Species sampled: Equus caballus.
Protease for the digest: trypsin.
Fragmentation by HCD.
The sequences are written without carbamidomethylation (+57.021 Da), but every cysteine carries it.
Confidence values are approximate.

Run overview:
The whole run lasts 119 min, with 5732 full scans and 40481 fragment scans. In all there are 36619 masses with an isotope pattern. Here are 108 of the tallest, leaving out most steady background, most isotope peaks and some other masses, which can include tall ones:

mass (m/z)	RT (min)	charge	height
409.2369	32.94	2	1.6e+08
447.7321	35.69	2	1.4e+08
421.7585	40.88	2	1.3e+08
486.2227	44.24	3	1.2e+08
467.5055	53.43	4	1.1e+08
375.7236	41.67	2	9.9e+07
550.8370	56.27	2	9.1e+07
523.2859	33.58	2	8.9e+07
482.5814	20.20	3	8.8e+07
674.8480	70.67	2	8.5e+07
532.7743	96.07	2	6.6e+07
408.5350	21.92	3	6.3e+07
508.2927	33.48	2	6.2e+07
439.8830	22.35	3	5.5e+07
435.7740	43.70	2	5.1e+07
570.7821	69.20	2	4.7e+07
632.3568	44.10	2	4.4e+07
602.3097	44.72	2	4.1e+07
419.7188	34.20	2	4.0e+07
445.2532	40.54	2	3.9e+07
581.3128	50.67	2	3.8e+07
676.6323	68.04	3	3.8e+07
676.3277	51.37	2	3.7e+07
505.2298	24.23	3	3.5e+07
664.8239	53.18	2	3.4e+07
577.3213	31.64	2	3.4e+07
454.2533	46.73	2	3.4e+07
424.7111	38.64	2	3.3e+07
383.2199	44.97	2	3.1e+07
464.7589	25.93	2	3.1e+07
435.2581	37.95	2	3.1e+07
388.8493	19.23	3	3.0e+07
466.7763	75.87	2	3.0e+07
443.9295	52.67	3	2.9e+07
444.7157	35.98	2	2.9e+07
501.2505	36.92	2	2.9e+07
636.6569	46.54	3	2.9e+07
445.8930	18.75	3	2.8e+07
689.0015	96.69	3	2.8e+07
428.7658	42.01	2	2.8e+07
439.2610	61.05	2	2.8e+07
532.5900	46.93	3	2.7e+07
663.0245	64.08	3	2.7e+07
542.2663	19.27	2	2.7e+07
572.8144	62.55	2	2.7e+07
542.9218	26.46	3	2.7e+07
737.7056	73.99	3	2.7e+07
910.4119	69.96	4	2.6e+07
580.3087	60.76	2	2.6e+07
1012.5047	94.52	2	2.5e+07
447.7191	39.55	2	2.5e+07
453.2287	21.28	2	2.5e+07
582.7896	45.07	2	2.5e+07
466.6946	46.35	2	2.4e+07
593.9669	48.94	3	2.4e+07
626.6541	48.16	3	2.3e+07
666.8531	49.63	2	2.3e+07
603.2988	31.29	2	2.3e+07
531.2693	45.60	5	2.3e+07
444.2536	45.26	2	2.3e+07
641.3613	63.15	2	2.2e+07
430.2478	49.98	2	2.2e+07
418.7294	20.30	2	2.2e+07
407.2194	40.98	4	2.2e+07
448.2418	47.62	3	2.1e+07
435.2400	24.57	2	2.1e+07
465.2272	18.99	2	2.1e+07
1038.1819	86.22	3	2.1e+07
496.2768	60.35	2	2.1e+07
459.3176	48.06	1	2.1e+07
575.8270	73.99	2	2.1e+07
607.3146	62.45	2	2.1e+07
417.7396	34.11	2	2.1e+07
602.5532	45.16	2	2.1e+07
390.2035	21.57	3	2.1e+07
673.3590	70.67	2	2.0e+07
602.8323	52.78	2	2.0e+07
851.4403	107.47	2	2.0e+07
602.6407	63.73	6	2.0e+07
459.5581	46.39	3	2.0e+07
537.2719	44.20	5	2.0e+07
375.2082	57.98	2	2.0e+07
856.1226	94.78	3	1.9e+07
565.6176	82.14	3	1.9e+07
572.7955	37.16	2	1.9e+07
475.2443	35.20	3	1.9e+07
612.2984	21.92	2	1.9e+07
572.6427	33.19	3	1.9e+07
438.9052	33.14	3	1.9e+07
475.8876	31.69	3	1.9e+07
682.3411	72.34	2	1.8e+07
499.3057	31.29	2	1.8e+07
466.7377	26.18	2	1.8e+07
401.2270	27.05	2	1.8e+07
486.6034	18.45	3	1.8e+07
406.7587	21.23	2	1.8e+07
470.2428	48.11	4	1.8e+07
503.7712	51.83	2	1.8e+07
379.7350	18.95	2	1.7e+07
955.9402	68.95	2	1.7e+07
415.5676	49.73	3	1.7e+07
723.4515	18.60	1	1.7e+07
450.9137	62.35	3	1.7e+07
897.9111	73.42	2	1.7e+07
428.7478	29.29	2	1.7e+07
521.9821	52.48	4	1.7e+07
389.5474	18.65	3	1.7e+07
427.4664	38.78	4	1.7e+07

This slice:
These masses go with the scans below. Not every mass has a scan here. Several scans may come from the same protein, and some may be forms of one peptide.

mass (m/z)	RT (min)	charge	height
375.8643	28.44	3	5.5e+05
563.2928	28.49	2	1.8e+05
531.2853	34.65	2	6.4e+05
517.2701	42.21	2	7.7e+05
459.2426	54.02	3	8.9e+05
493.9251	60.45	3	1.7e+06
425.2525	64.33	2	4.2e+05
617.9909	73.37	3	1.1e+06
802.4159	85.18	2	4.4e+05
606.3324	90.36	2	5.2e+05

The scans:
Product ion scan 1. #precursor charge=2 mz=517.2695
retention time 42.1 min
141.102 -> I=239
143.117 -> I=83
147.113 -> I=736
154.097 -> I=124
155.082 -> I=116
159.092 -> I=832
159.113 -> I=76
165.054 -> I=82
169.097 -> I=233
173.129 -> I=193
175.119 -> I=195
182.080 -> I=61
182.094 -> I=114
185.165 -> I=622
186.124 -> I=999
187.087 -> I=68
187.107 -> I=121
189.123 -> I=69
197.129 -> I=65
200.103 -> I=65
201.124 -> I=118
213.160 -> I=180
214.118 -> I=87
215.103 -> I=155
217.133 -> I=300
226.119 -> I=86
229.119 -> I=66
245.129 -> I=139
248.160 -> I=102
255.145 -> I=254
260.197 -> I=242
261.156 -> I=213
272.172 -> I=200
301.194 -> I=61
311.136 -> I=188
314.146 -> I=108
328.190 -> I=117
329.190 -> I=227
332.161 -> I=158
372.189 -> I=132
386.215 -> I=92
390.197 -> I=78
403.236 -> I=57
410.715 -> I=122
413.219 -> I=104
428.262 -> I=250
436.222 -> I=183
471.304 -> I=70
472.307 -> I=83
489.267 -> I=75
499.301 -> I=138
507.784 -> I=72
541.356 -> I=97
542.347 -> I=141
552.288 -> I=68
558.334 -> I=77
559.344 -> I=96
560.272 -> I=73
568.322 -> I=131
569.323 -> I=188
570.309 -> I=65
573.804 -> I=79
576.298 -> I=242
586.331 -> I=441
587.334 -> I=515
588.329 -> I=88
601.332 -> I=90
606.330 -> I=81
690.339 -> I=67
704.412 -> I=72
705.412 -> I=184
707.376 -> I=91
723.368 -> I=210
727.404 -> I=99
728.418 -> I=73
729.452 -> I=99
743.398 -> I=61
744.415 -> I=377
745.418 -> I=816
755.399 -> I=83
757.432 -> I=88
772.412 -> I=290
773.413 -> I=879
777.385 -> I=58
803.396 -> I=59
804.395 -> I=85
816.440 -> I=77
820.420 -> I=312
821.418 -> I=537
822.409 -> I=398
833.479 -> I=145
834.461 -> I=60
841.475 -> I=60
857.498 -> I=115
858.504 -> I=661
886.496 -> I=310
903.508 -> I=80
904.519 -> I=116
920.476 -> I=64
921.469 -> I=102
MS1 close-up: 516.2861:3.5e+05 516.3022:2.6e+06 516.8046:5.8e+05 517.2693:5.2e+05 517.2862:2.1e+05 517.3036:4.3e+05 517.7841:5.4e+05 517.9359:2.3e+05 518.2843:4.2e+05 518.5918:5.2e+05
Fragment matches: y1 +K (147.113); y2 +N (261.156); y3 +E (390.197); y4 +V (489.267); y5 +S (576.298); y6 +F (723.368); y7 +P (820.420); y7++ (410.715); b2 +NV (214.118); y3-H2O (372.189); y7-NH3 (803.396); a2 (186.124)
Best match: NVPFSVENK (99%)
From: Cytochrome c oxidase subunit 7C, mitochondrial (A0A3Q2I0G5)

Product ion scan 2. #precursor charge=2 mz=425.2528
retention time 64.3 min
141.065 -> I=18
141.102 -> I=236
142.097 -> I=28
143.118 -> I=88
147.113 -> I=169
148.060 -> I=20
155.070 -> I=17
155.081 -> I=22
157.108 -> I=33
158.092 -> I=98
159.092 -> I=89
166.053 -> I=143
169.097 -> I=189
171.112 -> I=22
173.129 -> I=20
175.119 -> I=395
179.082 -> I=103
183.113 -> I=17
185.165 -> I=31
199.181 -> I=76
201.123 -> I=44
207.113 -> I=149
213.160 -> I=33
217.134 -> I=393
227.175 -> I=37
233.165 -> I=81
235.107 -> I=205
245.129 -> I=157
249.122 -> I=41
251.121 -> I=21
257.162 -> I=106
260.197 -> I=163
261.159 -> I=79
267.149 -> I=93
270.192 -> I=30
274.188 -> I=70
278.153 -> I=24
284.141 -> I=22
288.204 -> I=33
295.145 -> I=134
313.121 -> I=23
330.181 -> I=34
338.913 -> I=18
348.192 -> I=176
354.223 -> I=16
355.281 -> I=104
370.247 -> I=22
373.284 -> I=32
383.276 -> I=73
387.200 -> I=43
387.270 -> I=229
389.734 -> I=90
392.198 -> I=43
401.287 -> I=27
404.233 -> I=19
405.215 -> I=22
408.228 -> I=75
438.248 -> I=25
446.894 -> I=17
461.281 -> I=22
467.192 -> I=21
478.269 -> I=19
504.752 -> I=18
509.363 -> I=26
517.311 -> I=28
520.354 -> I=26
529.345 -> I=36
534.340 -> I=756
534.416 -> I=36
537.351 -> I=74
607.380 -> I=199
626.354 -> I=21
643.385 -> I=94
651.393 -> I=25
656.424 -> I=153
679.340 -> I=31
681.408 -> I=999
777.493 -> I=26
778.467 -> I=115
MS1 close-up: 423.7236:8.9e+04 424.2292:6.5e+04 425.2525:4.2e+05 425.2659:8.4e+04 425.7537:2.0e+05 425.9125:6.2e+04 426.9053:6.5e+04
Fragment matches: y1 +R (175.119); y2 +V (274.188); y3 +I (387.270); y4 +F (534.340); y5 +F (681.408); y6 +P (778.467); y6++ (389.734); b2 +AP (169.097); y1-H2O (157.108); y1-NH3 (158.092); y2-NH3 (257.162); y3-NH3 (370.247); y4-NH3 (517.311); a2 (141.102); IV-CO internal (185.165); IV internal (213.160); PF-CO internal (217.134); FI-CO internal (233.165); PF internal (245.129); FI internal (261.159); FF-CO internal (267.149); FF internal (295.145); PFF internal (392.198); FFI internal (408.228)
Best match: APFFIVR (99%)
From: Cytochrome c oxidase subunit 7C, mitochondrial (A0A3Q2I0G5)

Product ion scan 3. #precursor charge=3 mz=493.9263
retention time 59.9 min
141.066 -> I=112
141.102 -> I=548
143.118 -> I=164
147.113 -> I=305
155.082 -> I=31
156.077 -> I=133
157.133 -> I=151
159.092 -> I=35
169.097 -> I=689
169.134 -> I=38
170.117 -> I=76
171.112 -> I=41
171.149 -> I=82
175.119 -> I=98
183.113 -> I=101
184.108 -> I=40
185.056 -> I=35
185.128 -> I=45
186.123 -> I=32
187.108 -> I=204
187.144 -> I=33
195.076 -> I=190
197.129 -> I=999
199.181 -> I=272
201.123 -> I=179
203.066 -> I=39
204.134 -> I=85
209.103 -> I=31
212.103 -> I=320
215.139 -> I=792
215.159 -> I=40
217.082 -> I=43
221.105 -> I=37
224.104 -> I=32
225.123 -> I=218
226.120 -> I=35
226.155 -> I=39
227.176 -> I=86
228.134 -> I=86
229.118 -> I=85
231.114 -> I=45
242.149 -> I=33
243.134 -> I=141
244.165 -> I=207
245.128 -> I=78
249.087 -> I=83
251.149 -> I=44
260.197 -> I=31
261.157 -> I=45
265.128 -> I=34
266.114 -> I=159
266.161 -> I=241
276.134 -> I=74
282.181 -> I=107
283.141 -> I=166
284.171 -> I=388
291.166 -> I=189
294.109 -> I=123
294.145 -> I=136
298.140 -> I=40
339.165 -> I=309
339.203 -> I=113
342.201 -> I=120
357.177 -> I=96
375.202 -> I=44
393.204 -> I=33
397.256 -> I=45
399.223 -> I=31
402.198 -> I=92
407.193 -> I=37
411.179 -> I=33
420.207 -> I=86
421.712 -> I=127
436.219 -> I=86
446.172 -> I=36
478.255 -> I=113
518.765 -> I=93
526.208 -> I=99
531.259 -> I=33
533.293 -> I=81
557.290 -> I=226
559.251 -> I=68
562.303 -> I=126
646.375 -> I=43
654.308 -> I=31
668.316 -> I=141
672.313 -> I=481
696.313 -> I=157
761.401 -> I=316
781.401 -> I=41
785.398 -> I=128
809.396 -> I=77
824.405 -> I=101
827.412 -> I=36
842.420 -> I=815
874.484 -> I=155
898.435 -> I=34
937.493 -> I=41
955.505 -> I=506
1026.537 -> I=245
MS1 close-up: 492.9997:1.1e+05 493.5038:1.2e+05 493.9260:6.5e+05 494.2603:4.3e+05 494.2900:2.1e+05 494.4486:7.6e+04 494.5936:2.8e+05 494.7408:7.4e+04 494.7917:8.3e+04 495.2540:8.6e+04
Fragment matches: y1 +K (147.113); y2 +H (284.171); y3 +L (397.256); y4 +C (557.290); y5 +D (672.313); y6 +I (785.398); y6++ (393.204); y7 +G (842.420); y7++ (421.712); y8 +L (955.505); y8++ (478.255); y9 +A (1026.537); y10++ +P (562.303); y10+++ (375.202); b2 +EL (243.134); b3 +N (357.177); y2-H2O (266.161); y5-H2O (654.308); y7-H2O (824.405); y8-H2O (937.493); b2-H2O (225.123); b3-H2O (339.165); b4-H2O (436.219); a2 (215.139); ALG internal (242.149); PAL internal (282.181); NPA internal (283.141); PALG internal (339.203); LGID internal (399.223); CLH internal (411.179); GIDC internal (446.172); DCLH internal (526.208)
Best match: ELNPALGIDCLHK (99%)
From: T-complex protein 1 subunit epsilon (CCT5, F6UH83)
Likely interfering peptide: ILDLIESGK, charge 2, m/z 494.29; its peaks: y2 (204.134); b2 (227.176); y3 (291.166); b3 (342.201); y4 (420.207); y5 (533.293); y6 (646.375); y7 (761.401); y8 (874.484)

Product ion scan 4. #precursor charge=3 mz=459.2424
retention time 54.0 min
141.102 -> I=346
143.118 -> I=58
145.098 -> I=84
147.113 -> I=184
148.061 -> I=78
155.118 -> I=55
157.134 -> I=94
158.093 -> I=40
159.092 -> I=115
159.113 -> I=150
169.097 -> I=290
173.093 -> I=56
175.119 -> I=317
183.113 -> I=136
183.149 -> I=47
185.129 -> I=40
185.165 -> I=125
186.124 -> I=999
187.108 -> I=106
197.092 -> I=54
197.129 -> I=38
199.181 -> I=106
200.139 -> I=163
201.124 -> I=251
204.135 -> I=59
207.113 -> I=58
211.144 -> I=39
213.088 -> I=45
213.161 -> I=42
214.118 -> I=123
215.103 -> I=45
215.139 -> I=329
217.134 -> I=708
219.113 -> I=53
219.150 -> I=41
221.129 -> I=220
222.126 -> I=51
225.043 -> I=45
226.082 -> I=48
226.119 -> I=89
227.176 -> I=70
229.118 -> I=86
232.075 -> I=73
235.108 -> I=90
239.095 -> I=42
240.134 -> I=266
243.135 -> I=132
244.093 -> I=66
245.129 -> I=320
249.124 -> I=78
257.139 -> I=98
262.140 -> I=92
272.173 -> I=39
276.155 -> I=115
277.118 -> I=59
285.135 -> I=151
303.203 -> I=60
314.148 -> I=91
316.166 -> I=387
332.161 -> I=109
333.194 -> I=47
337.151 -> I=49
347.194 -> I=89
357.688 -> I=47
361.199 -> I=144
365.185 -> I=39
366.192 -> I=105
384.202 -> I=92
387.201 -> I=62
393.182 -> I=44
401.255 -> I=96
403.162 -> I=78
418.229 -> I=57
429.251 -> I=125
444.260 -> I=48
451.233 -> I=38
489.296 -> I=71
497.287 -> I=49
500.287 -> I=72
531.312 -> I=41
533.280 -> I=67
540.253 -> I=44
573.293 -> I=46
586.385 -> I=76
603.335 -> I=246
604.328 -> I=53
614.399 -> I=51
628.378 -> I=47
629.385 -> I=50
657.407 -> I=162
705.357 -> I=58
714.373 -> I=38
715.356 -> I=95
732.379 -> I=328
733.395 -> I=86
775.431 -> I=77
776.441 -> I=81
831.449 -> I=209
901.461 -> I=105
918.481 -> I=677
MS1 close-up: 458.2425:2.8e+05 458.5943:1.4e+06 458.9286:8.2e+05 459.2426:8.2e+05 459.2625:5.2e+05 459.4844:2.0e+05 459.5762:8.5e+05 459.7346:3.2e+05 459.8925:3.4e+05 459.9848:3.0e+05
Against scan 1, this peptide measures about 342.18 Da heavier. Recurring here: scan 1's b2. Shifted by that mass: that scan's y1 to 489.296 (y3 here), y2 to 603.335 (y4 here), y3 to 732.379 (y5 here), y4 to 831.449 (y6 here), y5 to 918.481 (y7 here).
Fragment matches: y1 +R (175.119); y2 +W (361.199); y3 +K (489.296); y4 +N (603.335); y5 +E (732.379); y6 +V (831.449); y7 +S (918.481); y8++ +F (533.280); b2 +NV (214.118); y1-NH3 (158.093); y5-H2O (714.373); y5-NH3 (715.356); y5-H2O++ (357.688); y7-NH3 (901.461); y7-NH3++ (451.233); y9-NH3++ (573.293); b2-NH3 (197.092); a2 (186.124); PFS-H2O internal (314.148); PFS internal (332.161); imm. W (159.092)
Best match: NVPFSVENKWR (99%)
From: Cytochrome c oxidase subunit 7C, mitochondrial (A0A3Q2I0G5)

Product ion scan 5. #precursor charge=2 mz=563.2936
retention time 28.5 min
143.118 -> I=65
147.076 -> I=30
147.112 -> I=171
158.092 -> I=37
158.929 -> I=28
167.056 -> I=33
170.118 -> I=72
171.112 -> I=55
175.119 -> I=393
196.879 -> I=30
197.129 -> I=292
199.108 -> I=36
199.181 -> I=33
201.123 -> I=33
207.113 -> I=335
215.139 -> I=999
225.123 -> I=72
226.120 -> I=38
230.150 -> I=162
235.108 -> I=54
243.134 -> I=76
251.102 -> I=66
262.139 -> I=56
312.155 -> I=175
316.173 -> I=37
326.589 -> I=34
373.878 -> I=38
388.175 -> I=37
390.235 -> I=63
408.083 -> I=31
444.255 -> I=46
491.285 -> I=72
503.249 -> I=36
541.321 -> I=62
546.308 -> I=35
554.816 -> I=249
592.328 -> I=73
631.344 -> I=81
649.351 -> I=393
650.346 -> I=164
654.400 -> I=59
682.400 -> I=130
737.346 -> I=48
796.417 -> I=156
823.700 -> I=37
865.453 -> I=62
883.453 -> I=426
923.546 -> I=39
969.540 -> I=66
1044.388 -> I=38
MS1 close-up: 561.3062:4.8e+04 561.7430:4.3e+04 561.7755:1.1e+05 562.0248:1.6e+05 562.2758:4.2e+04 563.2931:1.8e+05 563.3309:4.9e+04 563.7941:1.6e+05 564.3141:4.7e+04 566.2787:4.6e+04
Fragment matches: y1 +K (147.112); y2 +D (262.139); y3 +K (390.235); y4 +T (491.285); y5 +T (592.328); y6 +G (649.351); y7 +F (796.417); y8 +S (883.453); b2 +EI (243.134); y6-H2O (631.344); y6-H2O++ (316.173); b2-H2O (225.123); b3-H2O (312.155); a2 (215.139); IS internal (201.123); SF-CO internal (207.113); TK internal (230.150); SF internal (235.108)
Best match: EISFGTTKDK (99%)
From: T-complex protein 1 subunit epsilon (CCT5, F6UH83)

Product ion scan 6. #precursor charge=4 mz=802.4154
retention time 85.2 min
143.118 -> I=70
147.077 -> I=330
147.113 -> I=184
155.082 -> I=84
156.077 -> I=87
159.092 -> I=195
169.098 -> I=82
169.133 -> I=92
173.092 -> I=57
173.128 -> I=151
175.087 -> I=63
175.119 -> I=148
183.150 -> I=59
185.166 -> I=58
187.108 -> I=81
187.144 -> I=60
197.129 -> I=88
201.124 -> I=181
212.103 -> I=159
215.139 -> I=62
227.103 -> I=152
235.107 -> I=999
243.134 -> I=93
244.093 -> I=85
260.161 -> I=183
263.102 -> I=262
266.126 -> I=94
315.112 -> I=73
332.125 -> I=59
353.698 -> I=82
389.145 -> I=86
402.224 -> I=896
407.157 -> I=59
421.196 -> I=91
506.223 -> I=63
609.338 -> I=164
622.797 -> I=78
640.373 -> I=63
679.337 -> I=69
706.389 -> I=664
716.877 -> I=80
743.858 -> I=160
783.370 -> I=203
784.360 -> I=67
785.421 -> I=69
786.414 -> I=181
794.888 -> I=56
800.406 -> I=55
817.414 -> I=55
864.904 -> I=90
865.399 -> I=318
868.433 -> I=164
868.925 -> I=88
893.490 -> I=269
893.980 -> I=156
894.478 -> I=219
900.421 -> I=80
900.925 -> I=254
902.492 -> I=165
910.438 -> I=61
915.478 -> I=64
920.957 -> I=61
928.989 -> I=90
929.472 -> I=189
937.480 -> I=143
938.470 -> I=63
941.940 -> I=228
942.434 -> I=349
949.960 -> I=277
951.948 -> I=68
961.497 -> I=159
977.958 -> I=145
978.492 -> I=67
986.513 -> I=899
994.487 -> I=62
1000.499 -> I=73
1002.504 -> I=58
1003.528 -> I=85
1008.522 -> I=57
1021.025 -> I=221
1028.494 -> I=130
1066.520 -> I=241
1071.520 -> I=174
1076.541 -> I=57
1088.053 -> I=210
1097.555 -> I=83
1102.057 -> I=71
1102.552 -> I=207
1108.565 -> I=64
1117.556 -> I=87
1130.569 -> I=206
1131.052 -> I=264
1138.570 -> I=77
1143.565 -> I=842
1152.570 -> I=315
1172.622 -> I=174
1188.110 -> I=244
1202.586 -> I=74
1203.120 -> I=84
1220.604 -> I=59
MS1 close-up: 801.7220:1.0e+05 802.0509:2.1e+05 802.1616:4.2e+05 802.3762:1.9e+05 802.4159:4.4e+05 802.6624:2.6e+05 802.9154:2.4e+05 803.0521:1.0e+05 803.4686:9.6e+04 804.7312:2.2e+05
Fragment matches: y5 (609.338); y6 +P (706.389); y6++ (353.698); y7++ +P (402.224); b2 +VS (187.108); b10 (1172.622); b15++ (893.490); b16++ +A (928.989); b17++ +D (986.513); b18++ +C (1066.520); b19++ +A (1102.057); b20++ +T (1152.570); y7-H2O (785.421); y7-NH3 (786.414); y22-H2O++ (1220.604); b2-H2O (169.098); b20-H2O++ (1143.565); b19++ 13C (1102.552)
Best match: VSLEYRPVIDRTLNEADCATVPPAIRSY as its M+1 isotope (90%)
From: Succinate dehydrogenase [ubiquinone] flavoprotein subunit, mitochondrial (SDHA, A0A3Q2LMT8)

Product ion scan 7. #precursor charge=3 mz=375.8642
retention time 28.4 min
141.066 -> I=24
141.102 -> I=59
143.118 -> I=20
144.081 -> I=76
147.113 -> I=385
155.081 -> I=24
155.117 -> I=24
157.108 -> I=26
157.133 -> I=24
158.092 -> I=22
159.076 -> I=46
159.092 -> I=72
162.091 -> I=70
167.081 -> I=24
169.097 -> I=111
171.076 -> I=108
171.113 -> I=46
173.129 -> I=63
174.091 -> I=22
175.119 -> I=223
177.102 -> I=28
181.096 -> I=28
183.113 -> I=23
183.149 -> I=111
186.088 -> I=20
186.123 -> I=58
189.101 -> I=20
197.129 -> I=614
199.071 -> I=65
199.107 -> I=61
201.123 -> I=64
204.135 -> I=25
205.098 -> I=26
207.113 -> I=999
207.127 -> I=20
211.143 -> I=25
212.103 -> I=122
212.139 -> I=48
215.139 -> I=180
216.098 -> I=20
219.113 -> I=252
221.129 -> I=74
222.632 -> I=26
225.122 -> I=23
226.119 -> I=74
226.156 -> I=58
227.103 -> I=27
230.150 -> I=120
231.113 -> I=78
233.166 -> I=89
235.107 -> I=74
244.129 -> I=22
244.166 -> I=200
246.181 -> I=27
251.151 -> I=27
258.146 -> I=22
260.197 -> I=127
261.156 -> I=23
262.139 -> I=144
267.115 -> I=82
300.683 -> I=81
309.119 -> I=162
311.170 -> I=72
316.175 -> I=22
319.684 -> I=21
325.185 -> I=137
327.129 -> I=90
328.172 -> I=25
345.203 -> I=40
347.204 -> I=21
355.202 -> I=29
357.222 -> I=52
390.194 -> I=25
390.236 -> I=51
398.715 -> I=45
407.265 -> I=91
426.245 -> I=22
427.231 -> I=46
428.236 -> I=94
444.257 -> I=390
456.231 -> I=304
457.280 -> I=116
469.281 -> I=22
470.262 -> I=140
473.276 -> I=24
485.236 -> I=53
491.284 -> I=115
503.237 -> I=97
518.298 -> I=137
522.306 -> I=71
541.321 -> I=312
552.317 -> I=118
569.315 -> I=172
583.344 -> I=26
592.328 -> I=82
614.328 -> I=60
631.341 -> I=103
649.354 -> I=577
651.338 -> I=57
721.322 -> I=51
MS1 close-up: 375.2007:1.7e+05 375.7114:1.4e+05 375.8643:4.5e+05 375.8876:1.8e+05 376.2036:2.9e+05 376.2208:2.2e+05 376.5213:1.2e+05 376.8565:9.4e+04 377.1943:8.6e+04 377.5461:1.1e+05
Same neutral mass as scan 5, in a different charge state and at about the same time. The peaks in common include that scan's y1, y2, y3, y4, y5 and y6.
Fragment matches: y1 +K (147.113); y2 +D (262.139); y3 +K (390.236); y4 +T (491.284); y5 +T (592.328); y6 +G (649.354); y6++ (325.185); y7++ +F (398.715); y2-H2O (244.129); y4-H2O (473.276); y6-H2O (631.341); y6-H2O++ (316.175); b2-H2O (225.122); a2 (215.139)
Best match: EISFGTTKDK (99%)
From: T-complex protein 1 subunit epsilon (CCT5, F6UH83)

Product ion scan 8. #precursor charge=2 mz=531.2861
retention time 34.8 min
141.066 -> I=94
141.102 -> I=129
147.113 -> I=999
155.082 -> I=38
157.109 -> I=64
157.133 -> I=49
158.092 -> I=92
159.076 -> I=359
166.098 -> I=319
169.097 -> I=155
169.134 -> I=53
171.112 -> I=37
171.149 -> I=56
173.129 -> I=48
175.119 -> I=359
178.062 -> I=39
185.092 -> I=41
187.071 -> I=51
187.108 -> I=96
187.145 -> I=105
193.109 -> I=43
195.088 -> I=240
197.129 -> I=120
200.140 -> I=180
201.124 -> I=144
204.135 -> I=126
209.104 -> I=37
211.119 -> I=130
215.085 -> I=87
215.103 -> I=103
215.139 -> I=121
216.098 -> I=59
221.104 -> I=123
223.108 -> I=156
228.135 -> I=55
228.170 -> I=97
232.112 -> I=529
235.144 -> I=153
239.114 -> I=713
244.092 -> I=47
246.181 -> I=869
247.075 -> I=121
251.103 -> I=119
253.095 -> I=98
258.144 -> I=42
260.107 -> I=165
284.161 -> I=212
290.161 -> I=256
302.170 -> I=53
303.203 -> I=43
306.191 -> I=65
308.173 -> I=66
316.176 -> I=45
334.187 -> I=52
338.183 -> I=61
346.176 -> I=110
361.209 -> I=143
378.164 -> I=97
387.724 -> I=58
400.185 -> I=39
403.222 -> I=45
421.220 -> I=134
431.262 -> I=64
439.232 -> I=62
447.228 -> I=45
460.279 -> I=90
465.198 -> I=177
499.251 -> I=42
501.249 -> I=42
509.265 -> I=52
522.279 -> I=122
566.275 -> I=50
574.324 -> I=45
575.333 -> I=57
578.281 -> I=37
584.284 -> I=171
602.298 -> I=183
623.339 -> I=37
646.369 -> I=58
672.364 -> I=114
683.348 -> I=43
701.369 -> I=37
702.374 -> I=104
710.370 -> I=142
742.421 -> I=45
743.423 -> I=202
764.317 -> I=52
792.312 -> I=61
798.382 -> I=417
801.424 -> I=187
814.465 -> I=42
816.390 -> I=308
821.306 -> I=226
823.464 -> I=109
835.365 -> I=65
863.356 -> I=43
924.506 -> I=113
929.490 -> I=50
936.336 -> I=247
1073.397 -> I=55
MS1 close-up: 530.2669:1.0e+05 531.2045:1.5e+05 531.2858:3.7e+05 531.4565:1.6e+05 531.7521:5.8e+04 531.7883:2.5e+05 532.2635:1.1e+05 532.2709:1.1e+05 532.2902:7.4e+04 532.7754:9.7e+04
Fragment matches: y1 +K (147.113); y2 +V (246.181); y3 +D (361.209); y4 +V (460.279); y5 +Y (623.339); y6 +S (710.370); y7 +L (823.464); y8 +T (924.506); b2 +HT (239.114); b4 +LS (439.232); b5 +Y (602.298); b6 +V (701.369); b7 +D (816.390); y2-H2O (228.170); y7-H2O++ (403.222); b2-H2O (221.104); b3-H2O (334.187); b4-H2O (421.220); b5-H2O (584.284); b6-H2O (683.348); b7-H2O (798.382); a2 (211.119); p-H2O++ (522.279); TLS-H2O internal (284.161); TLS internal (302.170); YVD internal (378.164); SYVD internal (465.198)
Best match: HTLSYVDVK (99%)
From: Succinate dehydrogenase [ubiquinone] flavoprotein subunit, mitochondrial (SDHA, A0A3Q2LMT8)

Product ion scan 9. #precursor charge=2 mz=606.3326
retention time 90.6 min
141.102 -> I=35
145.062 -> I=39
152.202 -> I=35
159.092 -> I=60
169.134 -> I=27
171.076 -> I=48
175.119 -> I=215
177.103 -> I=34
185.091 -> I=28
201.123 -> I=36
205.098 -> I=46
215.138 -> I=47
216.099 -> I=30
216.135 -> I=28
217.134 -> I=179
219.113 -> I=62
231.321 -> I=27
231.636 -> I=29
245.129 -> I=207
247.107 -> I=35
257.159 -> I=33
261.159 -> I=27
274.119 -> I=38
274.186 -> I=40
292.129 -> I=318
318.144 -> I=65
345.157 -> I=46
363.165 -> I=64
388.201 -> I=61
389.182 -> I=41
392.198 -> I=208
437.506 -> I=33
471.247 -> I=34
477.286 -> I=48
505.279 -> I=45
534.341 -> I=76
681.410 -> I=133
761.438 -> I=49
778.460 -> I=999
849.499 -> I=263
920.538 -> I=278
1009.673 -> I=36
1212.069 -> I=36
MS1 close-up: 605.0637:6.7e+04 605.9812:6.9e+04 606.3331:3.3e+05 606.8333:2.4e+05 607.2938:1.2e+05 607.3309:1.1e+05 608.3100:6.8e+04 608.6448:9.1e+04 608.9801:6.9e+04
Against scan 2, the neutral mass is about 362.16 Da heavier. Shared peaks include that scan's y1, y2, y4, y5 and y6.
Fragment matches: y1 +R (175.119); y2 +V (274.186); y4 +FI (534.341); y5 +F (681.410); y6 +P (778.460); y7 +A (849.499); y8 +A (920.538); b2 +SG (145.062); b3 +F (292.129); b4 +A (363.165); y2-NH3 (257.159); y6-NH3 (761.438); b3-H2O (274.119); b4-H2O (345.157); GF-CO internal (177.103); GF internal (205.098); PF-CO internal (217.134); FA internal (219.113); PF internal (245.129); FI internal (261.159); PFF internal (392.198); PFFI internal (505.279)
Best match: SGFAAPFFIVR (99%)
From: Cytochrome c oxidase subunit 7C, mitochondrial (A0A3Q2I0G5)

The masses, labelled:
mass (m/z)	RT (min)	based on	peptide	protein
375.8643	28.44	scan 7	EISFGTTKDK	CCT5
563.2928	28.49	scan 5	EISFGTTKDK	CCT5
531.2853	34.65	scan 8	HTLSYVDVK	SDHA
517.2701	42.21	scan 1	NVPFSVENK	Cytochrome c oxidase subunit 7C, mitochondrial (A0A3Q2I0G5)
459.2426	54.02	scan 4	NVPFSVENKWR	Cytochrome c oxidase subunit 7C, mitochondrial (A0A3Q2I0G5)
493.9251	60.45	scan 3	ELNPALGIDCLHK	CCT5
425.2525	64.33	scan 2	APFFIVR	Cytochrome c oxidase subunit 7C, mitochondrial (A0A3Q2I0G5)
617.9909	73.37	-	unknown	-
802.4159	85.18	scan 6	VSLEYRPVIDRTLNEADCATVPPAIRSY as its M+1 isotope	SDHA
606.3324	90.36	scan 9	SGFAAPFFIVR	Cytochrome c oxidase subunit 7C, mitochondrial (A0A3Q2I0G5)

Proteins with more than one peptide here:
- Scans 1, 2, 4 and 9: 4 peptides of Cytochrome c oxidase subunit 7C, mitochondrial (A0A3Q2I0G5). These scans cover residues 120-130 and 141-151 of its 157 residues.
- Scans 3, 5 and 7: 2 peptides of T-complex protein 1 subunit epsilon (CCT5, F6UH83). These scans cover residues 361-370 and 484-496 of its 541 residues.
- Scans 6 and 8: 2 peptides of Succinate dehydrogenase [ubiquinone] flavoprotein subunit, mitochondrial (SDHA, A0A3Q2LMT8). These scans cover residues 642-650 and 654-681 of its 681 residues.